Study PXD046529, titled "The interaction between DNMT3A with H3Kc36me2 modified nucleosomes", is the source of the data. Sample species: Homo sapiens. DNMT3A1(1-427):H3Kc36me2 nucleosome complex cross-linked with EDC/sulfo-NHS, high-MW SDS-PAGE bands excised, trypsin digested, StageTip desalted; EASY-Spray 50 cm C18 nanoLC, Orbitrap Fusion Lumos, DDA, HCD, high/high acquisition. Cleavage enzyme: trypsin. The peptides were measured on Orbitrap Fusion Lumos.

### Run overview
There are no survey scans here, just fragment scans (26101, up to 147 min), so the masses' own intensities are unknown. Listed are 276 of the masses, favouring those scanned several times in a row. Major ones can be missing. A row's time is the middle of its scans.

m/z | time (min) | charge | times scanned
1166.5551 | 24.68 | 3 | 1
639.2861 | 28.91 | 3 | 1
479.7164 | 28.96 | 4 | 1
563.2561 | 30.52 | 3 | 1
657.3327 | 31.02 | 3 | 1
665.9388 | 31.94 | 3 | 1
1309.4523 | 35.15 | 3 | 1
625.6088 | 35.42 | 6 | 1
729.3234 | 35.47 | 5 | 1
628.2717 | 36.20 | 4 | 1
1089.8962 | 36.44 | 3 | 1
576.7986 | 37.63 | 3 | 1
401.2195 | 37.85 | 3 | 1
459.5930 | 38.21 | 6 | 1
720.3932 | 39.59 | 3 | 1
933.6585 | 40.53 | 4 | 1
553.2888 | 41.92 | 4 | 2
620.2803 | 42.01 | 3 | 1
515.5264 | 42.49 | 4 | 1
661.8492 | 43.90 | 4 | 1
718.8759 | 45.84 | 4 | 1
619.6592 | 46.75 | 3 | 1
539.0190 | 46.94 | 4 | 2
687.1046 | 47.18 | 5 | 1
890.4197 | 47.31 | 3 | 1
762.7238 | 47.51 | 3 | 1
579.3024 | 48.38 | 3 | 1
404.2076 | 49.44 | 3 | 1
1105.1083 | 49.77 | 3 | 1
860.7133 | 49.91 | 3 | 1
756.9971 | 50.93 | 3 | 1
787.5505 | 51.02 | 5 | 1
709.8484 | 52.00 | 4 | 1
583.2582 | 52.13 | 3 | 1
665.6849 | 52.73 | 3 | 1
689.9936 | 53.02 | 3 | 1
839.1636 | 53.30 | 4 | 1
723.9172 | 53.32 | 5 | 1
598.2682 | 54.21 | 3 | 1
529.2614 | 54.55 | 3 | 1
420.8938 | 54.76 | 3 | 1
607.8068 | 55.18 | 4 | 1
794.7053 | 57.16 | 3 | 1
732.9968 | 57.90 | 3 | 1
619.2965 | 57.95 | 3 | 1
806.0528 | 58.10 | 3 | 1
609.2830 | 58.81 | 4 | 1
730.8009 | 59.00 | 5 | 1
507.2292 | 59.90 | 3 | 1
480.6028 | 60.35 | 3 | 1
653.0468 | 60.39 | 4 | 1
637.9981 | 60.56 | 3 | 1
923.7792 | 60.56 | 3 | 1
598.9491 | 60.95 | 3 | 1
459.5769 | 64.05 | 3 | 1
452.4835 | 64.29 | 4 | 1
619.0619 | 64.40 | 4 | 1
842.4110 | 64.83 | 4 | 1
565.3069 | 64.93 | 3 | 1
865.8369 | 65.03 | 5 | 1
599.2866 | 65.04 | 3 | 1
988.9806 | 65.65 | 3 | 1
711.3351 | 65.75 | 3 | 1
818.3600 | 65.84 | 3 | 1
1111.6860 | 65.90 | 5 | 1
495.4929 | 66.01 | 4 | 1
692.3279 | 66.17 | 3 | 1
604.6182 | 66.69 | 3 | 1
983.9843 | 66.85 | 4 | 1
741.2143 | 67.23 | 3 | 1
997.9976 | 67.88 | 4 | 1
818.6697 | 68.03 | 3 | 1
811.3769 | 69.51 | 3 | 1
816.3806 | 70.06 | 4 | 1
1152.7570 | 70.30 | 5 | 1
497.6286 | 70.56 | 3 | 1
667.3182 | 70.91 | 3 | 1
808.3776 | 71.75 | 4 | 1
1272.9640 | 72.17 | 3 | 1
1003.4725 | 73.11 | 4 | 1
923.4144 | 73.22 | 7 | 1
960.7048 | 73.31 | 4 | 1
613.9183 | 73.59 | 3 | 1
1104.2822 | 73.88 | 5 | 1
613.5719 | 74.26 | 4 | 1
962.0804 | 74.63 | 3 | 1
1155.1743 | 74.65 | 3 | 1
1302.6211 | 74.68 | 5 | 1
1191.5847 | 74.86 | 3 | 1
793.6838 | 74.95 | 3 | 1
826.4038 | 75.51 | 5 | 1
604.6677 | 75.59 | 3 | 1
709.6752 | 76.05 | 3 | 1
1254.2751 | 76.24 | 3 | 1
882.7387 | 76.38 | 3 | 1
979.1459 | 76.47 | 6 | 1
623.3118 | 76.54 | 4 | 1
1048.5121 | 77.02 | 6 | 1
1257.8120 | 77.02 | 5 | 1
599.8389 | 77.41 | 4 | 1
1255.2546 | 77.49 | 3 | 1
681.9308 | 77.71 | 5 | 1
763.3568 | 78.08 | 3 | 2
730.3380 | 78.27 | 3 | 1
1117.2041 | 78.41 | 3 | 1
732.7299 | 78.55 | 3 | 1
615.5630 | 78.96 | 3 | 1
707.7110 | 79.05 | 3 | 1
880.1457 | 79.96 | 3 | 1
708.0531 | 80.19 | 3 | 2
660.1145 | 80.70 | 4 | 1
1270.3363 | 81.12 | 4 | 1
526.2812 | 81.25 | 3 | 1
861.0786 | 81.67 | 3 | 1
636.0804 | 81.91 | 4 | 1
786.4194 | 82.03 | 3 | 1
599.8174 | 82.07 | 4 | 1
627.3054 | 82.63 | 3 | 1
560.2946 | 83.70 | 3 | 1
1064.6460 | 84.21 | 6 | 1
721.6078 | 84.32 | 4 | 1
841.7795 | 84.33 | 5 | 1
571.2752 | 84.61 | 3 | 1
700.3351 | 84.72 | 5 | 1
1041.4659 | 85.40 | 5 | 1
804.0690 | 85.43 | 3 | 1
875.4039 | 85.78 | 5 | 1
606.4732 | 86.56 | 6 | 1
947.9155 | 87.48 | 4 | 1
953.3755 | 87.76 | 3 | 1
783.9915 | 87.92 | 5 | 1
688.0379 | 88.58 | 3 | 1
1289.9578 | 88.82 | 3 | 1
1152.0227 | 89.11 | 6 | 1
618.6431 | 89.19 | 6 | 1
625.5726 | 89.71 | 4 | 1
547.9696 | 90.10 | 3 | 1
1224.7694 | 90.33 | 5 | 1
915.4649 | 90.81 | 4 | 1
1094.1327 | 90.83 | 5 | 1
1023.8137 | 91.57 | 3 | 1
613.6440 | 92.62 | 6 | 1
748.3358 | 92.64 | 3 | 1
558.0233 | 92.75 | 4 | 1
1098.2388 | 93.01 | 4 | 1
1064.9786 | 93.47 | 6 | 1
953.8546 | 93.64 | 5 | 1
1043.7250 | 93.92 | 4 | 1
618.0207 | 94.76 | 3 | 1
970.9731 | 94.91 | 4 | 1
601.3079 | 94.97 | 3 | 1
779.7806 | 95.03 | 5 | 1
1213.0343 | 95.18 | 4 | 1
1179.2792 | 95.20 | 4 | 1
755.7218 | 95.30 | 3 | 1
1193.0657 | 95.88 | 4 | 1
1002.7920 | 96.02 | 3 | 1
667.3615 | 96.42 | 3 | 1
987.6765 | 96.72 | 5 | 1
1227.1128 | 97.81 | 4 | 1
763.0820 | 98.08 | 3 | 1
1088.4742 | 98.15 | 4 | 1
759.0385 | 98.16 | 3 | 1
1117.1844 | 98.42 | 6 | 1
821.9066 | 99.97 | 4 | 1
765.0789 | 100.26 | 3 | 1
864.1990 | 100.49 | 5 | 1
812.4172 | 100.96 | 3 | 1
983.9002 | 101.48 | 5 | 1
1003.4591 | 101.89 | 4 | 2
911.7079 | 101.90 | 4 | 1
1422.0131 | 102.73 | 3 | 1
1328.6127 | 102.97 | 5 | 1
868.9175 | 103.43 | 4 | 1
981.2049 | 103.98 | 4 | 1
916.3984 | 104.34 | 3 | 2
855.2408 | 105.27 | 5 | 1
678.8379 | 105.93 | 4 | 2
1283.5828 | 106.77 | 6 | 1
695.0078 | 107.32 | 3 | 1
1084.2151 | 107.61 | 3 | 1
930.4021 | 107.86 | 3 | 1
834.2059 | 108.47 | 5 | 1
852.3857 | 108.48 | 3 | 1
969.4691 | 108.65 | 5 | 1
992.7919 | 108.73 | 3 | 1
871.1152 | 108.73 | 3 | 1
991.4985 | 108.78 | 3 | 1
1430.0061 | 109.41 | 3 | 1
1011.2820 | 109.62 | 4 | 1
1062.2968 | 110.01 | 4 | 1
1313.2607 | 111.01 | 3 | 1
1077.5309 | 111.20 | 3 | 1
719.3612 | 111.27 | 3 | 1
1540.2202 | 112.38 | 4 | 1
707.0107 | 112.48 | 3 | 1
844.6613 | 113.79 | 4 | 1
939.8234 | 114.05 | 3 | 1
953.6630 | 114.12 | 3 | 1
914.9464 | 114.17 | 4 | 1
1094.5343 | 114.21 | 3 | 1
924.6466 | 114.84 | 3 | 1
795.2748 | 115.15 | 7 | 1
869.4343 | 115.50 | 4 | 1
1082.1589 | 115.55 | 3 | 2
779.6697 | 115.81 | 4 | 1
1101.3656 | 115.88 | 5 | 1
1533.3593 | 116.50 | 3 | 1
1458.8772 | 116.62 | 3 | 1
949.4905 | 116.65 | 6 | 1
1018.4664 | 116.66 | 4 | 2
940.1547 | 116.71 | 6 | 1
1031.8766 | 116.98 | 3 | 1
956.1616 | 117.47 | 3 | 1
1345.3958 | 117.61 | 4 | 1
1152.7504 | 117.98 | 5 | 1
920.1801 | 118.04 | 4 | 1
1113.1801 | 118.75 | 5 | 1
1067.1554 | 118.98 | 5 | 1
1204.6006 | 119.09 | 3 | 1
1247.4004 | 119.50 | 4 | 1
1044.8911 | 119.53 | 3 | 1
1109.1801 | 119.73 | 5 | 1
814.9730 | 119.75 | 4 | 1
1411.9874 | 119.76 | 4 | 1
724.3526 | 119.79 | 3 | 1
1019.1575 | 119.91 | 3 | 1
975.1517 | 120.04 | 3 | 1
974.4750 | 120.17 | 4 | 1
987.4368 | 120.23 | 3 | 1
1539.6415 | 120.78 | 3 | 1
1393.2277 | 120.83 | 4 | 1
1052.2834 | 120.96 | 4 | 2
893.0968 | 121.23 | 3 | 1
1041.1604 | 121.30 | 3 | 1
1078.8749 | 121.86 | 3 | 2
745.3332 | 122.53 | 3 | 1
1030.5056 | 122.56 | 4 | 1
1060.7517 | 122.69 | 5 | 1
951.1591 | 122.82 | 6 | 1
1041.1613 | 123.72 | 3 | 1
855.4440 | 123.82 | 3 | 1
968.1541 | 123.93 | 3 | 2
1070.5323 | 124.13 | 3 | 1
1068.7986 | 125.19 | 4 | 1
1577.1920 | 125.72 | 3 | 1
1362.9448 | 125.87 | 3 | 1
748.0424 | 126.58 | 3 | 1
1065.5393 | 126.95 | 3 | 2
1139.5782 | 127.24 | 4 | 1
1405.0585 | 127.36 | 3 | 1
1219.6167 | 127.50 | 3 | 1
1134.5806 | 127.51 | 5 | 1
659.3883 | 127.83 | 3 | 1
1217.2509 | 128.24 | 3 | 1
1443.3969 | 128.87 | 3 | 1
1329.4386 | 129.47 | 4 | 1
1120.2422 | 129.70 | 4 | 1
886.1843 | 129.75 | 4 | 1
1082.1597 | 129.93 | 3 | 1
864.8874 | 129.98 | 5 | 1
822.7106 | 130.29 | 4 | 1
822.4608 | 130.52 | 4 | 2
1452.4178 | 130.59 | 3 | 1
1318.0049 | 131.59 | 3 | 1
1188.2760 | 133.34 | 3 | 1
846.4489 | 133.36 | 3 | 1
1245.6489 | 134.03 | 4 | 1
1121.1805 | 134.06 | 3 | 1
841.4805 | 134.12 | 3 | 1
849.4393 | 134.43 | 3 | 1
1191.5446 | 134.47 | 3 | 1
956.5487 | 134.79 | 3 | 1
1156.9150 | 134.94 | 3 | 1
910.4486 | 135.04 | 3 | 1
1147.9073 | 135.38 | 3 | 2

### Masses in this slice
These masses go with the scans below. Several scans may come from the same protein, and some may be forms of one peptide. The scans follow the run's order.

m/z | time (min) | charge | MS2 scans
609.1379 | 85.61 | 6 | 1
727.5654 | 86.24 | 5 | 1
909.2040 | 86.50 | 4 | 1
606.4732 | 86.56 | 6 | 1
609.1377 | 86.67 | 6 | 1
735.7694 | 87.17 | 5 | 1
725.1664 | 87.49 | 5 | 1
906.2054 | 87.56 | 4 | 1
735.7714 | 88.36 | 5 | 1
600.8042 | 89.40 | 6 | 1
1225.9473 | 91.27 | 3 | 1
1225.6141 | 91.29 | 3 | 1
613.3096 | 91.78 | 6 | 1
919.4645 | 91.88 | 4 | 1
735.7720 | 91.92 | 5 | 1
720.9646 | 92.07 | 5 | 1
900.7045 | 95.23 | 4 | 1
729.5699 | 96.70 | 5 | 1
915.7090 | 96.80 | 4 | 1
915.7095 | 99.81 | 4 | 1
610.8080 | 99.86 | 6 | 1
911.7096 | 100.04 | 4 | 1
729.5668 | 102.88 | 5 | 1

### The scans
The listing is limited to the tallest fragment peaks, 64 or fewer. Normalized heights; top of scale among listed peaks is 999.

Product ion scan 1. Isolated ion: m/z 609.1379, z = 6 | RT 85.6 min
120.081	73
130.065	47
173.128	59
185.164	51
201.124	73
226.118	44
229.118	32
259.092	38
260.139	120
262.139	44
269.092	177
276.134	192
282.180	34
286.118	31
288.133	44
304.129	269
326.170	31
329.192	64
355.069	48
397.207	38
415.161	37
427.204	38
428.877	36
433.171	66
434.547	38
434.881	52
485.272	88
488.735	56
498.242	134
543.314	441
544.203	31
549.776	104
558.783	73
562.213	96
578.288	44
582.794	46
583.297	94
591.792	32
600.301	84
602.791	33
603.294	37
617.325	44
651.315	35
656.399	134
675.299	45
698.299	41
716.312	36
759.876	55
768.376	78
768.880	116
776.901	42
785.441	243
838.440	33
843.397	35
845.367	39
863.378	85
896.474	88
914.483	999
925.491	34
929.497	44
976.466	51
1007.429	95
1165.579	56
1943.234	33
Rank 1: VTVEHPDKLEEKFPQVAATGDGPDIIFW(+31.99)AHDR
Certainty: 0.40
Other candidates: other (prob. 0.60)
Peak labels: 120.081 (F immonium) | 173.128 (a2) | 201.124 (b2) | 282.180 (b3-H2O) | 427.204 (y3) | 434.547 (y10+++) | 434.881 (y10+++ 13C) | 488.735 (y7++) | 498.242 (y4) | 602.791 (y9++) | 603.294 (y9++ 13C) | 651.315 (y10++) | 698.299 (y5-H2O) | 716.312 (y5) | 776.901 (b13++) | 845.367 (y6-H2O) | 863.378 (y6) | 976.466 (y7)

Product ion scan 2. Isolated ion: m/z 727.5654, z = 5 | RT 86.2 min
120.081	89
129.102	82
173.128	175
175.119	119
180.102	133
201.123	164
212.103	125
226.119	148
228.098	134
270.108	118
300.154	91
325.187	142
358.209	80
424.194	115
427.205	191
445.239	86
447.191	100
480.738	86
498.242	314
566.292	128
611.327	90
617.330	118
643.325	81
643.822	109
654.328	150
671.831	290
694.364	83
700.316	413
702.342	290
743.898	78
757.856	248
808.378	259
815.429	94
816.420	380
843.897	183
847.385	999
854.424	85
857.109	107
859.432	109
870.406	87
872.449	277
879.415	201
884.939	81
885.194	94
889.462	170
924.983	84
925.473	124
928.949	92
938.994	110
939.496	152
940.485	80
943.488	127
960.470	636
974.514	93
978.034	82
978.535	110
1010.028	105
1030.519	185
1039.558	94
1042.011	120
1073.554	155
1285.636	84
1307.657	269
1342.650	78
Rank 1: VTVEHPDKLEEKFPQVAATGDGPDIIFW(+15.99)AHDR
Certainty: 0.90
Peak labels: 120.081 (F immonium) | 173.128 (a2) | 175.119 (y1) | 201.123 (b2) | 226.119 (internal PQ) | 270.108 (internal DGP) | 325.187 (internal PQV) | 424.194 (y6++) | 427.205 (y3) | 480.738 (y7++) | 498.242 (y4) | 566.292 (b5) | 643.325 (y10++) | 643.822 (y10++ 13C) | 671.831 (y11++) | 694.364 (b12-H2O++) | 700.316 (y5) | 757.856 (y13++) | 808.378 (y14++) | 816.420 (b14-H2O++) | 843.897 (y15++) | 847.385 (y6) | 854.424 (b24+++) | 870.406 (y16-H2O++) | 879.415 (y16++) | 889.462 (b15++) | 928.949 (y17++) | 938.994 (b16++) | 939.496 (b16++ 13C) | 960.470 (y7) | 974.514 (b17++) | 1010.028 (b18++) | 1073.554 (y8) | 1285.636 (y10) | 1342.650 (y11)

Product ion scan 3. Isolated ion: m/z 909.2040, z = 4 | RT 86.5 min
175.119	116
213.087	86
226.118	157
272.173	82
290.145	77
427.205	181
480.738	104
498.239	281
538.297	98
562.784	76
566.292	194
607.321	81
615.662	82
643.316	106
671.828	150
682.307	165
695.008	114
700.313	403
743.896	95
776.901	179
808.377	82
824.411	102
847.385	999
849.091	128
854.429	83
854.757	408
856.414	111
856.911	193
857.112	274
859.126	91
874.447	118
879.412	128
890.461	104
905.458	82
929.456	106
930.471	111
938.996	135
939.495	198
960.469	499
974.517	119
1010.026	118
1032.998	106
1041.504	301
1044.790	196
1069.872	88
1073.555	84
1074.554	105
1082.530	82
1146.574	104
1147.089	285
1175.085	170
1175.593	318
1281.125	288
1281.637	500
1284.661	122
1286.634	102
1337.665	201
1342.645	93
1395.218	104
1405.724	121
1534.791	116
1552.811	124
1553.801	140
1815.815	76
The same neutral mass as scan 2, at another charge and at about the same time. The peaks in common include scan 2's y7, y7++, y8, y10++, y11, y11++, y14++ and y16++.
Rank 1: VTVEHPDKLEEKFPQVAATGDGPDIIFW(+15.99)AHDR
Certainty: 0.90
Peak labels: 175.119 (y1) | 213.087 (internal PD) | 226.118 (internal PQ) | 290.145 (y2) | 427.205 (y3) | 480.738 (y7++) | 498.239 (y4) | 538.297 (a5) | 566.292 (b5) | 643.316 (y10++) | 671.828 (y11++) | 682.307 (y5-H2O) | 700.313 (y5) | 776.901 (b13++) | 808.377 (y14++) | 847.385 (y6) | 854.429 (b24+++) | 879.412 (y16++) | 930.471 (b16-NH3++) | 938.996 (b16++) | 939.495 (b16++ 13C) | 960.469 (y7) | 974.517 (b17++) | 1010.026 (b18++) | 1032.998 (y19-NH3++) | 1041.504 (y19++) | 1069.872 (b29+++) | 1073.555 (y8) | 1074.554 (y8 13C) | 1146.574 (b21++) | 1175.085 (b22++) | 1175.593 (b22++ 13C) | 1281.125 (b24++) | 1281.637 (b24++ 13C) | 1337.665 (b25++) | 1342.645 (y11) | 1405.724 (b12) | 1534.791 (b13-H2O) | 1552.811 (b13)

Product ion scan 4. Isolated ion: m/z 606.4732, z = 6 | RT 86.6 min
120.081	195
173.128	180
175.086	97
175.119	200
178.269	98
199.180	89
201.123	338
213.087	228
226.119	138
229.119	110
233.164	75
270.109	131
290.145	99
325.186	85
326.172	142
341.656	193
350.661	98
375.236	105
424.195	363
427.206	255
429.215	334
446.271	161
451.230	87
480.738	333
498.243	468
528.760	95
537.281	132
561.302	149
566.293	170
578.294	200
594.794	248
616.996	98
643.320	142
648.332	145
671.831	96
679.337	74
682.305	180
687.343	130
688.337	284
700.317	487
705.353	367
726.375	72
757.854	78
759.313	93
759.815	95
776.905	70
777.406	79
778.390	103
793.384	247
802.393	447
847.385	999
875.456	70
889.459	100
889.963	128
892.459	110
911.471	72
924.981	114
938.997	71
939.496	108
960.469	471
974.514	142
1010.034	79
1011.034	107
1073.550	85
The same neutral mass as scan 2, at another charge and at about the same time. The peaks in common include scan 2's y6, y6++, y7, y7++, y8, y10++, y11++ and y13++.
Rank 1: VTVEHPDKLEEKFPQVAATGDGPDIIFW(+15.99)AHDR
Certainty: 0.90
Peak labels: 120.081 (F immonium) | 173.128 (a2) | 175.119 (y1) | 201.123 (b2) | 213.087 (internal PD) | 226.119 (internal PQ) | 229.119 (internal VE) | 270.109 (internal DGP) | 290.145 (y2) | 325.186 (internal PQV) | 326.172 (internal PDI) | 341.656 (y5-H2O++) | 350.661 (y5++) | 424.195 (y6++) | 427.206 (y3) | 429.215 (y10+++) | 480.738 (y7++) | 498.243 (y4) | 537.281 (y8++) | 566.293 (b5) | 594.794 (y9++) | 643.320 (y10++) | 671.831 (y11++) | 682.305 (y5-H2O) | 700.317 (y5) | 726.375 (b20+++) | 757.854 (y13++) | 776.905 (b13++) | 777.406 (b13++ 13C) | 847.385 (y6) | 889.459 (b15++) | 889.963 (b15++ 13C) | 938.997 (b16++) | 939.496 (b16++ 13C) | 960.469 (y7) | 974.514 (b17++) | 1010.034 (b18++) | 1073.550 (y8)

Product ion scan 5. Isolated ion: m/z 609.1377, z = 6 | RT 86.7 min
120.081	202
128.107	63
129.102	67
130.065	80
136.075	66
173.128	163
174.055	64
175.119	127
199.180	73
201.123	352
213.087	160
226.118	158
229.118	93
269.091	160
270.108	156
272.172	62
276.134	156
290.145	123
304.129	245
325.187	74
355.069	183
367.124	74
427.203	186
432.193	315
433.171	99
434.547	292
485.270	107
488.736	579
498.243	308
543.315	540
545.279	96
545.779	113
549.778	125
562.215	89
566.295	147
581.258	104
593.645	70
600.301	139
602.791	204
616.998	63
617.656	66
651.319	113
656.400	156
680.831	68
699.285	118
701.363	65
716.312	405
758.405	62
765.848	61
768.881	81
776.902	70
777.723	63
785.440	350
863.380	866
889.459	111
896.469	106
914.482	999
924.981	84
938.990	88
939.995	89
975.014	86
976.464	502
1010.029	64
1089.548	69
Compared with scan 4, this peptide measures about 15.99 Da heavier. Recurring here: that scan's b13++, b15++, b16++, b18++, y1, y2, y3 and y4. Moved by the same mass, divided by the ion's charge: scan 4's y5 to 716.312, y6 to 863.380, y6++ to 432.193, y7 to 976.464, y7++ to 488.736.
Rank 1: VTVEHPDKLEEKFPQVAATGDGPDIIFW(+31.99)AHDR
Certainty: 0.90
Peak labels: 120.081 (F immonium) | 173.128 (a2) | 175.119 (y1) | 201.123 (b2) | 213.087 (internal PD) | 226.118 (internal PQ) | 229.118 (internal VE) | 270.108 (internal DGP) | 290.145 (y2) | 325.187 (internal PQV) | 427.203 (y3) | 432.193 (y6++) | 434.547 (y10+++) | 488.736 (y7++) | 498.243 (y4) | 545.279 (y8++) | 545.779 (y8++ 13C) | 566.295 (b5) | 602.791 (y9++) | 651.319 (y10++) | 699.285 (y5-NH3) | 716.312 (y5) | 765.848 (y13++) | 776.902 (b13++) | 863.380 (y6) | 889.459 (b15++) | 938.990 (b16++) | 976.464 (y7) | 1010.029 (b18++) | 1089.548 (y8)

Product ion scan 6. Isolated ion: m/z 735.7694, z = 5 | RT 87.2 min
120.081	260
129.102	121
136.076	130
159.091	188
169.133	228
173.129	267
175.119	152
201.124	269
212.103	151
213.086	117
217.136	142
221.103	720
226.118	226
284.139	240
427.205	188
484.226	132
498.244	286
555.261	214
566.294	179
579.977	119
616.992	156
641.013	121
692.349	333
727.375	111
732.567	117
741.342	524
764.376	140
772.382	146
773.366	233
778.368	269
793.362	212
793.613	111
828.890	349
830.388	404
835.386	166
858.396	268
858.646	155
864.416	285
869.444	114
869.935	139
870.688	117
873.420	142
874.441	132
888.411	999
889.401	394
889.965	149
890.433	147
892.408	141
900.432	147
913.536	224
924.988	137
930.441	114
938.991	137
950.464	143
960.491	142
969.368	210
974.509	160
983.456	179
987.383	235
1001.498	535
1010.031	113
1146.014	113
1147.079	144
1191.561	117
Rank 1: VTVEHPDKLEEKFPQVAATGDGPDIIFWAH(+57.02)DR
Certainty: 0.20
Other candidates: VTVEHPDKLEEKFPQVAATGDGPDIIFWAHD(+57.02)R (prob. 0.20); other (prob. 0.60)
These differ only in where the modification sits.
Peak labels, assuming the first: 120.081 (F immonium) | 159.091 (W immonium) | 173.129 (a2) | 175.119 (y1) | 201.124 (b2) | 484.226 (y3) | 555.261 (y4) | 566.294 (b5) | 692.349 (y11++) | 741.342 (y5) | 778.368 (b7) | 828.890 (y14++) | 864.416 (y15++) | 888.411 (y6) | 938.991 (b16++) | 974.509 (b17++) | 1001.498 (y7) | 1010.031 (b18++)

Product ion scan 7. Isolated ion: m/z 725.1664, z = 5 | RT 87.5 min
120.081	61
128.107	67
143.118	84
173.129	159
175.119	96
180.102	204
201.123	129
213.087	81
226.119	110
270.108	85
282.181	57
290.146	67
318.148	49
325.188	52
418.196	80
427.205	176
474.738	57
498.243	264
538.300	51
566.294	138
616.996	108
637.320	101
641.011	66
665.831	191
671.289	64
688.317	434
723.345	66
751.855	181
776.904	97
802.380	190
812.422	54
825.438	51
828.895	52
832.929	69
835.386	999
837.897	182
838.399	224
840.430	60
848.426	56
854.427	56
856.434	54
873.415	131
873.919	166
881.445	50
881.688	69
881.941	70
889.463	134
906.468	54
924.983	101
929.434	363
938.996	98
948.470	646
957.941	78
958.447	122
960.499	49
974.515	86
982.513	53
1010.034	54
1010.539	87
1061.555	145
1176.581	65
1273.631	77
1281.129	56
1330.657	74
Relative to scan 3, this peptide measures about 11.99 Da lighter. Shared peaks include scan 3's b17++, b18++, b24++, b24+++, y1, y2, y3 and y4. Moved by the same mass, divided by the ion's charge: scan 3's y5 to 688.317, y6 to 835.386, y7 to 948.470, y7++ to 474.738, y8 to 1061.555.
Rank 1: VTVEHPDKLEEKFPQVAATGDGPDIIFW(+3.99)AHDR
Certainty: 0.90
Peak labels: 120.081 (F immonium) | 173.129 (a2) | 175.119 (y1) | 201.123 (b2) | 213.087 (internal PD) | 226.119 (internal PQ) | 270.108 (internal DGP) | 282.181 (b3-H2O) | 290.146 (y2) | 325.188 (internal PQV) | 418.196 (y6++) | 427.205 (y3) | 474.738 (y7++) | 498.243 (y4) | 538.300 (a5) | 566.294 (b5) | 637.320 (y10++) | 665.831 (y11++) | 671.289 (y5-NH3) | 688.317 (y5) | 723.345 (y12++) | 751.855 (y13++) | 776.904 (b13++) | 802.380 (y14++) | 825.438 (b14++) | 828.895 (y15-H2O++) | 835.386 (y6) | 837.897 (y15++) | 838.399 (y15++ 13C) | 854.427 (b24+++) | 873.415 (y16++) | 873.919 (y16++ 13C) | 889.463 (b15++) | 906.468 (b8) | 938.996 (b16++) | 948.470 (y7) | 974.515 (b17++) | 1010.034 (b18++) | 1010.539 (b18++ 13C) | 1061.555 (y8) | 1176.581 (y9) | 1273.631 (y10) | 1281.129 (b24++) | 1330.657 (y11)

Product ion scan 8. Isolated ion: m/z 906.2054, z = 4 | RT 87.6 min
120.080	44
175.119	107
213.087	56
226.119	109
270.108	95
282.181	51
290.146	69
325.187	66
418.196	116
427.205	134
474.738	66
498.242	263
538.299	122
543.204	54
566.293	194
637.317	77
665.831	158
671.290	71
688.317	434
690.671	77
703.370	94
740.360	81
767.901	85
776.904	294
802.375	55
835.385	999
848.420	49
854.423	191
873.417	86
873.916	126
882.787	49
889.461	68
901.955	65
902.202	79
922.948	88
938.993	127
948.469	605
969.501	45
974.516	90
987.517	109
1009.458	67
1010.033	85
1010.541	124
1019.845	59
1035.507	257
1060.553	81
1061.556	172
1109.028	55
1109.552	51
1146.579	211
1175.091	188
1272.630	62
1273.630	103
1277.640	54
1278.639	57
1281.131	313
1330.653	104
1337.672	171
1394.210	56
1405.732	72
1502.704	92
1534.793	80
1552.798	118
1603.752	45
Same neutral mass as scan 7, in a different charge state and at about the same time. Recurring here: that scan's y7++, y8, y10, y10++, y11, y11++, y14++ and y16++.
Rank 1: VTVEHPDKLEEKFPQVAATGDGPDIIFW(+3.99)AHDR
Certainty: 0.90
Peak labels: 120.080 (F immonium) | 175.119 (y1) | 213.087 (internal PD) | 226.119 (internal PQ) | 270.108 (internal DGP) | 282.181 (b3-H2O) | 290.146 (y2) | 325.187 (internal PQV) | 418.196 (y6++) | 427.205 (y3) | 474.738 (y7++) | 498.242 (y4) | 538.299 (a5) | 566.293 (b5) | 637.317 (y10++) | 665.831 (y11++) | 671.290 (y5-NH3) | 688.317 (y5) | 690.671 (y19+++) | 703.370 (b12++) | 767.901 (b13-H2O++) | 776.904 (b13++) | 802.375 (y14++) | 835.385 (y6) | 854.423 (b24+++) | 873.417 (y16++) | 873.916 (y16++ 13C) | 889.461 (b15++) | 901.955 (precursor-NH3++++) | 902.202 (precursor-NH3++++ 13C) | 922.948 (y17++) | 938.993 (b16++) | 948.469 (y7) | 974.516 (b17++) | 1010.033 (b18++) | 1010.541 (b18++ 13C) | 1035.507 (y19++) | 1060.553 (b19++) | 1061.556 (y8) | 1146.579 (b21++) | 1175.091 (b22++) | 1273.630 (y10) | 1277.640 (b11) | 1278.639 (b11 13C) | 1281.131 (b24++) | 1330.653 (y11) | 1337.672 (b25++) | 1394.210 (b26++) | 1405.732 (b12) | 1502.704 (y13) | 1534.793 (b13-H2O) | 1552.798 (b13) | 1603.752 (y14)

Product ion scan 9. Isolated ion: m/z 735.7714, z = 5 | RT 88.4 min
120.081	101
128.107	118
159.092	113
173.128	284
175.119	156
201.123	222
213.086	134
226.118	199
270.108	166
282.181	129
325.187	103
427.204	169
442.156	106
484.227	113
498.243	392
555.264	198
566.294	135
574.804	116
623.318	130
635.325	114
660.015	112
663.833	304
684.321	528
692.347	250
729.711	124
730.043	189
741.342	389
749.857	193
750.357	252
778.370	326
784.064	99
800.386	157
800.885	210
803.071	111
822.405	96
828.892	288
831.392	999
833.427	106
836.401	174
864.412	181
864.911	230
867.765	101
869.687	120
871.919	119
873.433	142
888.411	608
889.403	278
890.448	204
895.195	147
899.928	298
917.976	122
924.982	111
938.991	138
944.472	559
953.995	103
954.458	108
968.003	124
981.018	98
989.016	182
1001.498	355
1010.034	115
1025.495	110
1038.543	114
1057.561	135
Rank 1: VTVEHPDKLEEKFPQVAATGDGPD(+57.02)IIFWAHDR
Certainty: 0.30
Other candidates: VTVEHPDKLEEKFPQVAATGD(+57.02)GPDIIFWAHDR (prob. 0.30); other (prob. 0.40)
These differ only in where the modification sits.
Peak labels, assuming the first: 120.081 (F immonium) | 159.092 (W immonium) | 173.128 (a2) | 175.119 (y1) | 201.123 (b2) | 213.086 (internal PD) | 226.118 (internal PQ) | 270.108 (internal PD(+57.02)) | 282.181 (b3-H2O) | 325.187 (internal PQV) | 427.204 (y3) | 442.156 (internal DGPD(+57.02)) | 498.243 (y4) | 566.294 (b5) | 574.804 (b10++) | 663.833 (y10++) | 684.321 (y5) | 692.347 (y11++) | 741.342 (y12-NH3++) | 749.857 (y12++) | 750.357 (y12++ 13C) | 778.370 (b7) | 828.892 (y14++) | 831.392 (y6) | 864.412 (y15++) | 864.911 (y15++ 13C) | 873.433 (b24+++) | 899.928 (y16++) | 938.991 (b16++) | 944.472 (y7) | 1010.034 (b18++) | 1057.561 (y8)

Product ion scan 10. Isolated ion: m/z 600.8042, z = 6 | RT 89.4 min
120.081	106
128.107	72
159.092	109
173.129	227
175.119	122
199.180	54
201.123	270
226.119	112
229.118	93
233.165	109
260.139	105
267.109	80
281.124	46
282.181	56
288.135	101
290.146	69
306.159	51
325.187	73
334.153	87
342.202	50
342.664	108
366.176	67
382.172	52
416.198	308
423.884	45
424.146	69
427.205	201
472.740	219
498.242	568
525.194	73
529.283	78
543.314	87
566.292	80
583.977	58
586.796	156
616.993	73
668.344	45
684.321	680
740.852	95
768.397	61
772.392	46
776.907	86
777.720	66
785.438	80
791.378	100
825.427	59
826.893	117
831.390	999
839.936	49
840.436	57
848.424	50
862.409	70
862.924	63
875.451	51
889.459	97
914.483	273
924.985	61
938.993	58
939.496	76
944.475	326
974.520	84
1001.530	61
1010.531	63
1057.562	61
Relative to scan 8, this peptide measures about 22.01 Da lighter. The peaks in common include that scan's b13++, b15++, b16++, b17++, y1, y2, y3 and y4. Shifted by that mass, divided by the ion's charge: that scan's y14++ to 791.378, y16++ to 862.409.
Rank 1: VTVEHPDKLEEKFPQVAATGD(-18.01)GPDIIFWAHDR
Certainty: 0.55
Other candidates: VTVEHPDKLEEKFPQVAATGDGPD(-18.01)IIFWAHDR (prob. 0.25); VTVEHPDKLEEKFPQVAAT(-18.01)GDGPDIIFWAHDR (prob. 0.05); other (prob. 0.15)
These differ only in where the modification sits.
Peak labels, assuming the first: 120.081 (F immonium) | 159.092 (W immonium) | 173.129 (a2) | 175.119 (y1) | 201.123 (b2) | 226.119 (internal PQ) | 229.118 (internal VE) | 267.109 (internal EH) | 282.181 (b3-H2O) | 290.146 (y2) | 325.187 (internal PQV) | 334.153 (y5-NH3++) | 342.202 (internal DII) | 342.664 (y5++) | 366.176 (internal VEH) | 416.198 (y6++) | 423.884 (y10+++) | 427.205 (y3) | 472.740 (y7++) | 498.242 (y4) | 529.283 (y8++) | 566.292 (b5) | 586.796 (y9++) | 684.321 (y5) | 740.852 (y13++) | 768.397 (b13-NH3++) | 776.907 (b13++) | 777.720 (b22+++) | 791.378 (y14++) | 825.427 (b14++) | 826.893 (y15++) | 831.390 (y6) | 848.424 (b24+++) | 862.409 (y16++) | 889.459 (b15++) | 938.993 (b16++) | 939.496 (b16++ 13C) | 944.475 (y7) | 974.520 (b17++) | 1057.562 (y8)

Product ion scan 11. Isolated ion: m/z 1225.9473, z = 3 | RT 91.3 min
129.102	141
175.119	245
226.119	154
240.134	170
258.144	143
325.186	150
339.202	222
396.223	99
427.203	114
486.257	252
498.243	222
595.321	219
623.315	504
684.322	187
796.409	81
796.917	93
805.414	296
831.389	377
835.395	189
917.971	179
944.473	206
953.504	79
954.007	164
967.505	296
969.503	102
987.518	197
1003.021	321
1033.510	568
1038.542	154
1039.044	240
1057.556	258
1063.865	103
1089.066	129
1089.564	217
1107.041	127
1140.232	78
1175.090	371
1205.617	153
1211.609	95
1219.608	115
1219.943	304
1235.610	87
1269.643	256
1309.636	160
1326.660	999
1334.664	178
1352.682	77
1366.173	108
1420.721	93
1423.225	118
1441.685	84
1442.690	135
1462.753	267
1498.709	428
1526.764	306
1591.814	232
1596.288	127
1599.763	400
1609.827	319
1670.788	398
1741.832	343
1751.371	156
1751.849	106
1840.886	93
Rank 1: no reliable match

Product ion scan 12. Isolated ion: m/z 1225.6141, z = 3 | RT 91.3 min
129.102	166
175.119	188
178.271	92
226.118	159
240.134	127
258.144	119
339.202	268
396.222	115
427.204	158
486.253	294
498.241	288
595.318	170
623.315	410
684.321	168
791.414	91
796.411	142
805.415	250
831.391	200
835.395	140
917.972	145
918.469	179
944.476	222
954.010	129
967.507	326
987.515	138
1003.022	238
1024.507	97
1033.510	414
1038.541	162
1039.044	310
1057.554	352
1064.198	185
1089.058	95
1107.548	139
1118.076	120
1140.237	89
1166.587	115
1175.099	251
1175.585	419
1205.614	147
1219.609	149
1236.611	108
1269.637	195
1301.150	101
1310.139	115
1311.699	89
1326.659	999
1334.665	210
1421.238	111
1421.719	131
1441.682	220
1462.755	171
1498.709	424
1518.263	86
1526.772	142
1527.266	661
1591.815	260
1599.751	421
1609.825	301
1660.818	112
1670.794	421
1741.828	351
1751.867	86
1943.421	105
Relative to scan 5, this peptide measures about 25.04 Da heavier. Recurring here: scan 5's y1, y3 and y4.
Rank 1: (+57.02)-VTVEHPDKLEEKFPQVAATGDGPDIIFWAHDR
Certainty: 0.55
Other candidates: other (prob. 0.45)
Peak labels: 129.102 (a1) | 175.119 (y1) | 226.118 (internal PQ) | 240.134 (b2-H2O) | 258.144 (b2) | 339.202 (b3-H2O) | 396.222 (internal PQVA) | 427.204 (y3) | 486.253 (b4) | 498.241 (y4) | 595.318 (a5) | 623.315 (b5) | 684.321 (y5) | 796.411 (b13-H2O++) | 805.415 (b13++) | 831.391 (y6) | 835.395 (b7) | 917.972 (b15++) | 918.469 (b15++ 13C) | 944.476 (y7) | 967.507 (b16++) | 1003.022 (b17++) | 1024.507 (y19-H2O++) | 1033.510 (y19++) | 1038.541 (b18++) | 1039.044 (b18++ 13C) | 1057.554 (y8) | 1089.058 (b19++) | 1166.587 (b21-NH3++) | 1175.099 (b21++) | 1205.614 (b10) | 1219.609 (precursor-H2O+++) | 1269.637 (y10) | 1326.659 (y11) | 1334.665 (b11) | 1441.682 (y12) | 1462.755 (b12) | 1498.709 (y13) | 1518.263 (y27-NH3++) | 1526.772 (y27++) | 1591.815 (b13-H2O) | 1599.751 (y14) | 1609.825 (b13) | 1670.794 (y15) | 1741.828 (y16)

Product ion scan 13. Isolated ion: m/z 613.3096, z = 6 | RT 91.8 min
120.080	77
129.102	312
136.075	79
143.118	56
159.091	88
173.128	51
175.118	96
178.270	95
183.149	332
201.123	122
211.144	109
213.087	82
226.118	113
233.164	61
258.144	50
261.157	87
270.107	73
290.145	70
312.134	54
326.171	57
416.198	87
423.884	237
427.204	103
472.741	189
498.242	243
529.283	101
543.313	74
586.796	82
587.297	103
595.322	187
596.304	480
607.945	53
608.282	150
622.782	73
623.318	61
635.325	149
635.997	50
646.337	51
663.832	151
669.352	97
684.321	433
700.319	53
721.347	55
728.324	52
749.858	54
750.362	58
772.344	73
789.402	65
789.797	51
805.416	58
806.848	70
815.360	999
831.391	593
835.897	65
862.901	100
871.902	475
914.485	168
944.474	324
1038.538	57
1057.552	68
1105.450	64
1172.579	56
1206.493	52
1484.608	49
Rank 1: (+57.02)-VTVEHPDKLEEKFPQVAATGDGPDIIFWAHDR
Certainty: 0.20
Other candidates: VTVEH(+57.02)PDKLEEKFPQVAATGDGPDIIFWAHDR (prob. 0.15); VTVE(+57.02)HPDKLEEKFPQVAATGDGPDIIFWAHDR (prob. 0.15); VTVEHPDKLEEK(+57.02)FPQVAATGDGPDIIFWAHDR (prob. 0.05); other (prob. 0.45)
These differ only in where the modification sits.
Peak labels, assuming the first: 120.080 (F immonium) | 129.102 (a1) | 159.091 (W immonium) | 173.128 (internal TV-CO) | 175.118 (y1) | 201.123 (internal TV) | 213.087 (internal PD) | 226.118 (internal PQ) | 258.144 (b2) | 270.107 (internal DGP) | 290.145 (y2) | 326.171 (internal PDI) | 416.198 (y6++) | 423.884 (y10+++) | 427.204 (y3) | 472.741 (y7++) | 498.242 (y4) | 529.283 (y8++) | 586.796 (y9++) | 587.297 (y31^6) | 595.322 (a5) | 623.318 (b5) | 635.325 (y10++) | 663.832 (y11++) | 684.321 (y5) | 721.347 (y12++) | 749.858 (y13++) | 750.362 (y13++ 13C) | 805.416 (b13++) | 831.391 (y6) | 835.897 (y15++) | 862.901 (y16-NH3++) | 944.474 (y7) | 1038.538 (b18++) | 1057.552 (y8) | 1172.579 (y9)

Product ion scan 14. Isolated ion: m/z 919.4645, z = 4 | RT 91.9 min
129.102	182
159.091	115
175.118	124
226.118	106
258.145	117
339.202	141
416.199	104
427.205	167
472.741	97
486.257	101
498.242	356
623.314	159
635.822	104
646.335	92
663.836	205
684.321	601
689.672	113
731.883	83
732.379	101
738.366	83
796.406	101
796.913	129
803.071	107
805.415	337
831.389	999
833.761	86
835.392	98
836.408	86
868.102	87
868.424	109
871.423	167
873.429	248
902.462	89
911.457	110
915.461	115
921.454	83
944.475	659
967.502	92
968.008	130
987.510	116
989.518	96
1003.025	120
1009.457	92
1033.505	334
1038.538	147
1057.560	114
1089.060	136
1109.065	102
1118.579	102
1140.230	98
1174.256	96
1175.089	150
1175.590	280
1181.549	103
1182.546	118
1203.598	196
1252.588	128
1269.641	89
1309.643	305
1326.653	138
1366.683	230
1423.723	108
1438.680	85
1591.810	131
Rank 1: (+57.02)-VTVEHPDKLEEKFPQVAATGDGPDIIFWAHDR
Certainty: 0.45
Other candidates: other (prob. 0.55)
Peak labels: 129.102 (a1) | 159.091 (W immonium) | 175.118 (y1) | 226.118 (internal PQ) | 258.145 (b2) | 339.202 (b3-H2O) | 416.199 (y6++) | 427.205 (y3) | 472.741 (y7++) | 486.257 (b4) | 498.242 (y4) | 623.314 (b5) | 663.836 (y11++) | 684.321 (y5) | 731.883 (b12++) | 732.379 (b12++ 13C) | 738.366 (y20+++) | 796.406 (b13-H2O++) | 796.913 (b13-NH3++) | 805.415 (b13++) | 831.389 (y6) | 835.392 (b7) | 871.423 (y16++) | 873.429 (b24+++) | 944.475 (y7) | 967.502 (b16++) | 968.008 (b16++ 13C) | 1003.025 (b17++) | 1033.505 (y19++) | 1038.538 (b18++) | 1057.560 (y8) | 1089.060 (b19++) | 1109.065 (b20-NH3++) | 1175.089 (b21++) | 1175.590 (b21++ 13C) | 1203.598 (b22++) | 1269.641 (y10) | 1309.643 (b24++) | 1326.653 (y11) | 1591.810 (b13-H2O)

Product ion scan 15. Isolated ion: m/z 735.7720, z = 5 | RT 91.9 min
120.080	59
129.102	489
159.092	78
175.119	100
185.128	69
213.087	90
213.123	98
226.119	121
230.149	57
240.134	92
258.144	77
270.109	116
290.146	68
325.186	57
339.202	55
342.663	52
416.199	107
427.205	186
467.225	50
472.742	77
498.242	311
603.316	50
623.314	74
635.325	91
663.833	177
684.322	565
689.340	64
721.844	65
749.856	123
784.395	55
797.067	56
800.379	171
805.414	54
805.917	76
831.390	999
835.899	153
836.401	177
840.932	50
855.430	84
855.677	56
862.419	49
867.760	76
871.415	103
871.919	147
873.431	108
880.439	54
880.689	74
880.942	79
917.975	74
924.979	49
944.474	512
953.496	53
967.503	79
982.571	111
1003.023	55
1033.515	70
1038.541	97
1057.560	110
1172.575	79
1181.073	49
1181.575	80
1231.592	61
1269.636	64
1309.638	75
Compared with scan 5, the neutral mass is about 25.04 Da heavier. Shared peaks include scan 5's y1, y2, y3 and y4. Shifted by that mass, divided by the ion's charge: that scan's y10++ to 663.833 (y11++ here).
Rank 1: (+57.02)-VTVEHPDKLEEKFPQVAATGDGPDIIFWAHDR
Certainty: 0.65
Other candidates: other (prob. 0.35)
Peak labels: 120.080 (F immonium) | 129.102 (a1) | 159.092 (W immonium) | 175.119 (y1) | 213.087 (internal PD) | 226.119 (internal PQ) | 230.149 (a2) | 240.134 (b2-H2O) | 258.144 (b2) | 270.109 (internal DGP) | 290.146 (y2) | 325.186 (internal PQV) | 339.202 (b3-H2O) | 342.663 (y5++) | 416.199 (y6++) | 427.205 (y3) | 467.225 (internal TVEH) | 472.742 (y7++) | 498.242 (y4) | 603.316 (b10++) | 623.314 (b5) | 635.325 (y10++) | 663.833 (y11++) | 684.322 (y5) | 689.340 (y19+++) | 749.856 (y13++) | 800.379 (y14++) | 805.414 (b13++) | 805.917 (b13++ 13C) | 831.390 (y6) | 835.899 (y15++) | 836.401 (y15++ 13C) | 862.419 (y16-H2O++) | 871.415 (y16++) | 871.919 (y16++ 13C) | 873.431 (b24+++) | 917.975 (b15++) | 944.474 (y7) | 967.503 (b16++) | 1003.023 (b17++) | 1033.515 (y19++) | 1038.541 (b18++) | 1057.560 (y8) | 1172.575 (y9) | 1269.636 (y10) | 1309.638 (b24++)

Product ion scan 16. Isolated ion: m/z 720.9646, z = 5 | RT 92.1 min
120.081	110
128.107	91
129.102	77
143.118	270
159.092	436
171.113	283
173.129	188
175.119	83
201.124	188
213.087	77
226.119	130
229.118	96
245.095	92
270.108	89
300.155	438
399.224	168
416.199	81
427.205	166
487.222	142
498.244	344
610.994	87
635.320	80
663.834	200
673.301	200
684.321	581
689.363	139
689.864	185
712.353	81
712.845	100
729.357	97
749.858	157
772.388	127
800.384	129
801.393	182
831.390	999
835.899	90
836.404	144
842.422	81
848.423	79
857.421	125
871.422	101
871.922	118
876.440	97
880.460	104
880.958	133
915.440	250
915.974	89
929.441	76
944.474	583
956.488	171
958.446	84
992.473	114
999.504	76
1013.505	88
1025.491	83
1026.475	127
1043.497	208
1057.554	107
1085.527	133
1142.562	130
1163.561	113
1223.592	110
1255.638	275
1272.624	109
Rank 1: VTVEHPDKLEEKFPQ(-17.03)VAATGDGPDIIFWAHDR
Certainty: 0.30
Other candidates: other (prob. 0.70)
Peak labels: 120.081 (F immonium) | 143.118 (internal VA-CO) | 159.092 (W immonium) | 171.113 (internal VA) | 173.129 (a2) | 175.119 (y1) | 201.124 (b2) | 213.087 (internal PD) | 229.118 (internal VE) | 270.108 (internal DGP) | 416.199 (y6++) | 427.205 (y3) | 498.244 (y4) | 635.320 (y10++) | 663.834 (y11++) | 684.321 (y5) | 712.353 (internal PDKLEE) | 749.858 (y13++) | 800.384 (y14++) | 831.390 (y6) | 835.899 (y15++) | 836.404 (y15++ 13C) | 871.422 (y16++) | 871.922 (y16++ 13C) | 944.474 (y7) | 1057.554 (y8) | 1272.624 (b24++)

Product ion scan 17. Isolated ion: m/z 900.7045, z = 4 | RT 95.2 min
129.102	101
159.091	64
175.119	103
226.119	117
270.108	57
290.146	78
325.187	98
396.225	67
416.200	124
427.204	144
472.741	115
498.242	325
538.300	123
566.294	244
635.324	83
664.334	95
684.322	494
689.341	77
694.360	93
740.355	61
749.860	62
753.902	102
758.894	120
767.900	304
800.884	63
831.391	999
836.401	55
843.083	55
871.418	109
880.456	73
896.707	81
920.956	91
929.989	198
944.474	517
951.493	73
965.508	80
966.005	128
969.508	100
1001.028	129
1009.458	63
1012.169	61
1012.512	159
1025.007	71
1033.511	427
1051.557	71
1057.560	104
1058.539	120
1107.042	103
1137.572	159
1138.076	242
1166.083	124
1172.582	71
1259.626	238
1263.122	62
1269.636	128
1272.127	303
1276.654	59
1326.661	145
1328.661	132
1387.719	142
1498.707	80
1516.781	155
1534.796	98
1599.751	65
Rank 1: VTVEHPDKLE(-18.01)EKFPQVAATGDGPDIIFWAHDR
Certainty: 0.30
Other candidates: VTVEHPDKLEE(-18.01)KFPQVAATGDGPDIIFWAHDR (prob. 0.30); VTVEHPD(-18.01)KLEEKFPQVAATGDGPDIIFWAHDR (prob. 0.25); other (prob. 0.15)
These differ only in where the modification sits.
Peak labels, assuming the first: 159.091 (W immonium) | 175.119 (y1) | 226.119 (internal PQ) | 270.108 (internal DGP) | 290.146 (y2) | 325.187 (internal PQV) | 396.225 (internal PQVA) | 416.200 (y6++) | 427.204 (y3) | 472.741 (y7++) | 498.242 (y4) | 538.300 (a5) | 566.294 (b5) | 635.324 (y10++) | 684.322 (y5) | 689.341 (y19+++) | 694.360 (b12++) | 749.860 (y13++) | 758.894 (b13-H2O++) | 767.900 (b13++) | 831.391 (y6) | 871.418 (y16++) | 880.456 (b15++) | 920.956 (y17++) | 929.989 (b16++) | 944.474 (y7) | 965.508 (b17++) | 966.005 (b17++ 13C) | 1001.028 (b18++) | 1012.169 (y27+++) | 1012.512 (y27+++ 13C) | 1033.511 (y19++) | 1051.557 (b19++) | 1057.560 (y8) | 1058.539 (b29+++) | 1107.042 (y20++) | 1137.572 (b21++) | 1138.076 (b21++ 13C) | 1166.083 (b22++) | 1172.582 (y9) | 1259.626 (b11) | 1263.122 (b24-H2O++) | 1269.636 (y10) | 1272.127 (b24++) | 1326.661 (y11) | 1328.661 (b25++) | 1387.719 (b12) | 1498.707 (y13) | 1516.781 (b13-H2O) | 1534.796 (b13) | 1599.751 (y14)

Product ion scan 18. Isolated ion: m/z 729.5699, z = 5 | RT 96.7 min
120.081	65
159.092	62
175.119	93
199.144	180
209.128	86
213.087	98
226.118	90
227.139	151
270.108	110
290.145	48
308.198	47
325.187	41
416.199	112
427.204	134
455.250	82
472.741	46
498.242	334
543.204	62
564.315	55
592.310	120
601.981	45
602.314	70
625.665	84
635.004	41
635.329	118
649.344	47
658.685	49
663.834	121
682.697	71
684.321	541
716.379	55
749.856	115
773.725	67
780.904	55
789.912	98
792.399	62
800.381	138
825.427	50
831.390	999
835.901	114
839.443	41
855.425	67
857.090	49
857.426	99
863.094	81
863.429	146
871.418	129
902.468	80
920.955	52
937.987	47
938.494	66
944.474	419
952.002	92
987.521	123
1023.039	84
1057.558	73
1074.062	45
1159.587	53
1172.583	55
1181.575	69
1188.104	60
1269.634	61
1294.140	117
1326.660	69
Compared with scan 5, the neutral mass is about 5.97 Da lighter. The peaks in common include that scan's y1, y2, y3 and y4.
Rank 1: (+26.02)-VTVEHPDKLEEKFPQVAATGDGPDIIFWAHDR
Certainty: 0.80
Other candidates: other (prob. 0.20)
Peak labels: 120.081 (F immonium) | 159.092 (W immonium) | 175.119 (y1) | 199.144 (a2) | 209.128 (b2-H2O) | 213.087 (internal PD) | 226.118 (internal PQ) | 227.139 (b2) | 270.108 (internal DGP) | 290.145 (y2) | 308.198 (b3-H2O) | 325.187 (internal PQV) | 416.199 (y6++) | 427.204 (y3) | 455.250 (b4) | 472.741 (y7++) | 498.242 (y4) | 564.315 (a5) | 592.310 (b5) | 601.981 (b15+++) | 602.314 (b15+++ 13C) | 635.004 (b16+++) | 635.329 (y10++) | 658.685 (b17+++) | 663.834 (y11++) | 684.321 (y5) | 716.379 (b12++) | 749.856 (y13++) | 780.904 (b13-H2O++) | 789.912 (b13++) | 792.399 (b22+++) | 800.381 (y14++) | 831.390 (y6) | 835.901 (y15++) | 863.094 (b24+++) | 863.429 (b24+++ 13C) | 871.418 (y16++) | 902.468 (b15++) | 920.955 (y17++) | 944.474 (y7) | 952.002 (b16++) | 987.521 (b17++) | 1023.039 (b18++) | 1057.558 (y8) | 1159.587 (b21++) | 1172.583 (y9) | 1188.104 (b22++) | 1269.634 (y10) | 1294.140 (b24++) | 1326.660 (y11)

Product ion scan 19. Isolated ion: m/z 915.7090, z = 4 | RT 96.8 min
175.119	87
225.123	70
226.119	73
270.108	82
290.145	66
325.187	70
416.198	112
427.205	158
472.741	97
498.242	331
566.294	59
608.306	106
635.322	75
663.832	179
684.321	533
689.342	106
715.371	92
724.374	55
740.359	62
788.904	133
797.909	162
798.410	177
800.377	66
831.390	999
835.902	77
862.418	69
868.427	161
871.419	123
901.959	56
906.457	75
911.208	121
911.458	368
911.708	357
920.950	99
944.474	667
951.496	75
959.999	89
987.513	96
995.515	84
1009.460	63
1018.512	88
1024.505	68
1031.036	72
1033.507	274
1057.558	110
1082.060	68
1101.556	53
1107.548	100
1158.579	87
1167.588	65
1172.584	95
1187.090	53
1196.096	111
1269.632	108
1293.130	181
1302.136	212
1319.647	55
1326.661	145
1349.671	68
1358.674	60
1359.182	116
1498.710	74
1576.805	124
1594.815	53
Rank 1: (+42.01)-VTVEHPDKLEEKFPQVAATGDGPDIIFWAHDR
Certainty: 0.45
Other candidates: VTVEHPDK(+42.01)LEEKFPQVAATGDGPDIIFWAHDR (prob. 0.15); VTVEHPDKLEEK(+42.01)FPQVAATGDGPDIIFWAHDR (prob. 0.10); other (prob. 0.30)
These differ only in where the modification sits.
Peak labels, assuming the first: 175.119 (y1) | 225.123 (b2-H2O) | 226.119 (internal PQ) | 270.108 (internal DGP) | 290.145 (y2) | 325.187 (internal PQV) | 416.198 (y6++) | 427.205 (y3) | 472.741 (y7++) | 498.242 (y4) | 608.306 (b5) | 635.322 (y10++) | 663.832 (y11++) | 684.321 (y5) | 689.342 (y19+++) | 715.371 (b12-H2O++) | 724.374 (b12++) | 788.904 (b13-H2O++) | 797.909 (b13++) | 798.410 (b13++ 13C) | 800.377 (y14++) | 831.390 (y6) | 835.902 (y15++) | 862.418 (y16-H2O++) | 868.427 (b24+++) | 871.419 (y16++) | 901.959 (b15-NH3++) | 911.208 (precursor-H2O++++) | 911.458 (precursor-NH3++++) | 911.708 (precursor-NH3++++ 13C) | 920.950 (y17++) | 944.474 (y7) | 959.999 (b16++) | 995.515 (b17++) | 1024.505 (y19-H2O++) | 1031.036 (b18++) | 1033.507 (y19++) | 1057.558 (y8) | 1101.556 (b20-NH3++) | 1158.579 (b21-H2O++) | 1167.588 (b21++) | 1172.584 (y9) | 1187.090 (b22-H2O++) | 1196.096 (b22++) | 1269.632 (y10) | 1293.130 (b24-H2O++) | 1302.136 (b24++) | 1319.647 (b11) | 1326.661 (y11) | 1349.671 (b25-H2O++) | 1358.674 (b25++) | 1359.182 (b25++ 13C) | 1498.710 (y13) | 1576.805 (b13-H2O) | 1594.815 (b13)

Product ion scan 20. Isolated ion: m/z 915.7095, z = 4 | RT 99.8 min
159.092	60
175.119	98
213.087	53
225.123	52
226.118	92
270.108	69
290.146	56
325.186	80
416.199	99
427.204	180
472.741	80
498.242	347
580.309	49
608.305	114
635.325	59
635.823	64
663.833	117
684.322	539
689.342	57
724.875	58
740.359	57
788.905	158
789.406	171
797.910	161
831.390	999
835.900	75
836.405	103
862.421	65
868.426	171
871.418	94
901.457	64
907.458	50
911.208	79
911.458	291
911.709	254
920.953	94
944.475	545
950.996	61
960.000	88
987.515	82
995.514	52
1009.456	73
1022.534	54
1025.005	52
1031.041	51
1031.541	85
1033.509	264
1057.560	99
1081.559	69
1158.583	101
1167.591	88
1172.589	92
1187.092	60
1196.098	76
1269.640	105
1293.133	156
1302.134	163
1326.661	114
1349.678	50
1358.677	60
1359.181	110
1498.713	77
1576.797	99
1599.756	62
Against scan 5, the neutral mass is about 10.03 Da heavier. Shared peaks include that scan's y1, y2, y3 and y4.
Rank 1: (+42.01)-VTVEHPDKLEEKFPQVAATGDGPDIIFWAHDR
Certainty: 0.70
Other candidates: other (prob. 0.30)
Peak labels: 159.092 (W immonium) | 175.119 (y1) | 213.087 (internal PD) | 225.123 (b2-H2O) | 226.118 (internal PQ) | 270.108 (internal DGP) | 290.146 (y2) | 325.186 (internal PQV) | 416.199 (y6++) | 427.204 (y3) | 472.741 (y7++) | 498.242 (y4) | 580.309 (a5) | 608.305 (b5) | 635.325 (y10++) | 635.823 (y10++ 13C) | 663.833 (y11++) | 684.322 (y5) | 689.342 (y19+++) | 788.905 (b13-H2O++) | 789.406 (b13-H2O++ 13C) | 797.910 (b13++) | 831.390 (y6) | 835.900 (y15++) | 836.405 (y15++ 13C) | 862.421 (y16-H2O++) | 868.426 (b24+++) | 871.418 (y16++) | 901.457 (b15-H2O++) | 911.208 (precursor-H2O++++) | 911.458 (precursor-NH3++++) | 911.709 (precursor-NH3++++ 13C) | 920.953 (y17++) | 944.475 (y7) | 950.996 (b16-H2O++) | 960.000 (b16++) | 995.514 (b17++) | 1031.041 (b18++) | 1031.541 (b18++ 13C) | 1033.509 (y19++) | 1057.560 (y8) | 1081.559 (b19++) | 1158.583 (b21-H2O++) | 1167.591 (b21++) | 1172.589 (y9) | 1187.092 (b22-H2O++) | 1196.098 (b22++) | 1269.640 (y10) | 1293.133 (b24-H2O++) | 1302.134 (b24++) | 1326.661 (y11) | 1349.678 (b25-H2O++) | 1358.677 (b25++) | 1359.181 (b25++ 13C) | 1498.713 (y13) | 1576.797 (b13-H2O) | 1599.756 (y14)

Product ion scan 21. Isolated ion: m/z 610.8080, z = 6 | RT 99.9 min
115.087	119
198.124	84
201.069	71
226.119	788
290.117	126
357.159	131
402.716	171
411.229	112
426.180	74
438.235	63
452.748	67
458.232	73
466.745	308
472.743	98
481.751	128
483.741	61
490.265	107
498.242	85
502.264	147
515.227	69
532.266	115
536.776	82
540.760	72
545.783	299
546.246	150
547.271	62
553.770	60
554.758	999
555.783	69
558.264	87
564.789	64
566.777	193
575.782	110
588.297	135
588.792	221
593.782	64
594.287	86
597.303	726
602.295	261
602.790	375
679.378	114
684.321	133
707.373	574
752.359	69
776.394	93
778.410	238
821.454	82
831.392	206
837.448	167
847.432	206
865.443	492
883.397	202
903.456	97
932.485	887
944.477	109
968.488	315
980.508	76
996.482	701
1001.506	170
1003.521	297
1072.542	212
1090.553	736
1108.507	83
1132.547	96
Rank 1: no confident match

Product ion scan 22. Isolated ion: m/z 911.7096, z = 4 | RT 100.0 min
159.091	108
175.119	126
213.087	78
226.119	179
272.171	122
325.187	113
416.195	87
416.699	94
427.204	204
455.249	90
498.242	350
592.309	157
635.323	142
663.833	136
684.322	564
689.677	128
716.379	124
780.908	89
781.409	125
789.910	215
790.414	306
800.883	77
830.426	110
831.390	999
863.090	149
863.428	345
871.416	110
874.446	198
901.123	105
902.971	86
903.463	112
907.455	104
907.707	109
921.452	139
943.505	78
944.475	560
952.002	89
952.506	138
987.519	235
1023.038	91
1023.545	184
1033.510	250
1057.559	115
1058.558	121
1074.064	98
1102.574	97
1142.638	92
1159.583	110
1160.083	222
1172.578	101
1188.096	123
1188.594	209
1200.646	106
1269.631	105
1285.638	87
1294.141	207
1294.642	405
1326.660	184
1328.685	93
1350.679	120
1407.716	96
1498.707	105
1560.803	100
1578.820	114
Compared with scan 5, this peptide measures about 5.97 Da lighter. Shared peaks include that scan's y1, y3 and y4.
Rank 1: (+26.02)-VTVEHPDKLEEKFPQVAATGDGPDIIFWAHDR
Certainty: 0.65
Other candidates: other (prob. 0.35)
Peak labels: 159.091 (W immonium) | 175.119 (y1) | 213.087 (internal PD) | 226.119 (internal PQ) | 325.187 (internal PQV) | 416.195 (y6++) | 427.204 (y3) | 455.249 (b4) | 498.242 (y4) | 592.309 (b5) | 635.323 (y10++) | 663.833 (y11++) | 684.322 (y5) | 716.379 (b12++) | 780.908 (b13-H2O++) | 781.409 (b13-H2O++ 13C) | 789.910 (b13++) | 790.414 (b13++ 13C) | 831.390 (y6) | 863.090 (b24+++) | 863.428 (b24+++ 13C) | 871.416 (y16++) | 907.455 (precursor-NH3++++) | 907.707 (precursor-NH3++++ 13C) | 944.475 (y7) | 952.002 (b16++) | 952.506 (b16++ 13C) | 987.519 (b17++) | 1023.038 (b18++) | 1023.545 (b18++ 13C) | 1033.510 (y19++) | 1057.559 (y8) | 1058.558 (y8 13C) | 1159.583 (b21++) | 1160.083 (b21++ 13C) | 1172.578 (y9) | 1188.096 (b22++) | 1188.594 (b22++ 13C) | 1269.631 (y10) | 1285.638 (b11-H2O) | 1294.141 (b24++) | 1294.642 (b24++ 13C) | 1326.660 (y11) | 1350.679 (b25++) | 1498.707 (y13) | 1560.803 (b13-H2O) | 1578.820 (b13)

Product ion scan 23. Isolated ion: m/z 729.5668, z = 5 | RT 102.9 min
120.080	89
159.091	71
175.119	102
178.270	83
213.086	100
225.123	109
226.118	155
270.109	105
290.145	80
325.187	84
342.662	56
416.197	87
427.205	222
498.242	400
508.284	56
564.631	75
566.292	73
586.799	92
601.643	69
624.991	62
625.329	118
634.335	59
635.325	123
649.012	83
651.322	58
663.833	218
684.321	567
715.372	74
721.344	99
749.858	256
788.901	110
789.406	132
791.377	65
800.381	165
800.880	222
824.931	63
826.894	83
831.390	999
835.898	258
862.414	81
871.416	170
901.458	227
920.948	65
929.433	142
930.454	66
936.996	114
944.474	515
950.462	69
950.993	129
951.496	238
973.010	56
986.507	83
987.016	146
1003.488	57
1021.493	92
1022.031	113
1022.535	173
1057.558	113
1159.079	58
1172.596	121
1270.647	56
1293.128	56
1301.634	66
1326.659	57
Rank 1: (+26.02)-VTVEHPDKLEEKFPQVAATGDGPDIIFWAHDR
Certainty: 0.45
Other candidates: other (prob. 0.55)
Peak labels: 120.080 (F immonium) | 159.091 (W immonium) | 175.119 (y1) | 213.086 (internal PD) | 226.118 (internal PQ) | 270.109 (internal DGP) | 290.145 (y2) | 325.187 (internal PQV) | 342.662 (y5++) | 416.197 (y6++) | 427.205 (y3) | 498.242 (y4) | 586.799 (y9++) | 635.325 (y10++) | 663.833 (y11++) | 684.321 (y5) | 721.344 (y12++) | 749.858 (y13++) | 791.377 (y14-H2O++) | 800.381 (y14++) | 800.880 (y14++ 13C) | 826.894 (y15-H2O++) | 831.390 (y6) | 835.898 (y15++) | 862.414 (y16-H2O++) | 871.416 (y16++) | 920.948 (y17++) | 944.474 (y7) | 1057.558 (y8) | 1326.659 (y11)

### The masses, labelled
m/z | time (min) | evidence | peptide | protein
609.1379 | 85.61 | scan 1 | VTVEHPDKLEEKFPQVAATGDGPDIIFW(+31.99)AHDR (only a guess) | malE, if the peptide is right
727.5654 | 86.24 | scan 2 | VTVEHPDKLEEKFPQVAATGDGPDIIFW(+15.99)AHDR | malE
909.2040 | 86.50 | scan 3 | VTVEHPDKLEEKFPQVAATGDGPDIIFW(+15.99)AHDR | malE
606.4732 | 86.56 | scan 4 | VTVEHPDKLEEKFPQVAATGDGPDIIFW(+15.99)AHDR | malE
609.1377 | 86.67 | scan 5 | VTVEHPDKLEEKFPQVAATGDGPDIIFW(+31.99)AHDR | malE
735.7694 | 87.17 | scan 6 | VTVEHPDKLEEKFPQVAATGDGPDIIFWAH(+57.02)DR (only a guess) | malE, if the peptide is right
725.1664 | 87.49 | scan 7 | VTVEHPDKLEEKFPQVAATGDGPDIIFW(+3.99)AHDR | malE
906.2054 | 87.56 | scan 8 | VTVEHPDKLEEKFPQVAATGDGPDIIFW(+3.99)AHDR | malE
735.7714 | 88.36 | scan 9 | VTVEHPDKLEEKFPQVAATGDGPD(+57.02)IIFWAHDR (only a guess) | malE, if the peptide is right
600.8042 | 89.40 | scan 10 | VTVEHPDKLEEKFPQVAATGD(-18.01)GPDIIFWAHDR (site uncertain) | malE
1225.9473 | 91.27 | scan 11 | not assigned | -
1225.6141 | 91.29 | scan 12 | (+57.02)-VTVEHPDKLEEKFPQVAATGDGPDIIFWAHDR (uncertain) | malE, if the peptide is right
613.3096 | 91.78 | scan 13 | (+57.02)-VTVEHPDKLEEKFPQVAATGDGPDIIFWAHDR (only a guess) | malE, if the peptide is right
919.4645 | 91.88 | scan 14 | (+57.02)-VTVEHPDKLEEKFPQVAATGDGPDIIFWAHDR (only a guess) | malE, if the peptide is right
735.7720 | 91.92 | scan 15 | (+57.02)-VTVEHPDKLEEKFPQVAATGDGPDIIFWAHDR (uncertain) | malE, if the peptide is right
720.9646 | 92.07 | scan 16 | VTVEHPDKLEEKFPQ(-17.03)VAATGDGPDIIFWAHDR (only a guess) | malE, if the peptide is right
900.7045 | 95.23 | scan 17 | VTVEHPDKLE(-18.01)EKFPQVAATGDGPDIIFWAHDR (site uncertain) | malE
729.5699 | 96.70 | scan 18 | (+26.02)-VTVEHPDKLEEKFPQVAATGDGPDIIFWAHDR (uncertain) | malE, if the peptide is right
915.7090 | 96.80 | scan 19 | (+42.01)-VTVEHPDKLEEKFPQVAATGDGPDIIFWAHDR (only a guess) | malE, if the peptide is right
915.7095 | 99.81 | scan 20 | (+42.01)-VTVEHPDKLEEKFPQVAATGDGPDIIFWAHDR (uncertain) | malE, if the peptide is right
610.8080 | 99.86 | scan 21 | not assigned | -
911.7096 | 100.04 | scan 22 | (+26.02)-VTVEHPDKLEEKFPQVAATGDGPDIIFWAHDR (uncertain) | malE, if the peptide is right
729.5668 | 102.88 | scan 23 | (+26.02)-VTVEHPDKLEEKFPQVAATGDGPDIIFWAHDR (only a guess) | malE, if the peptide is right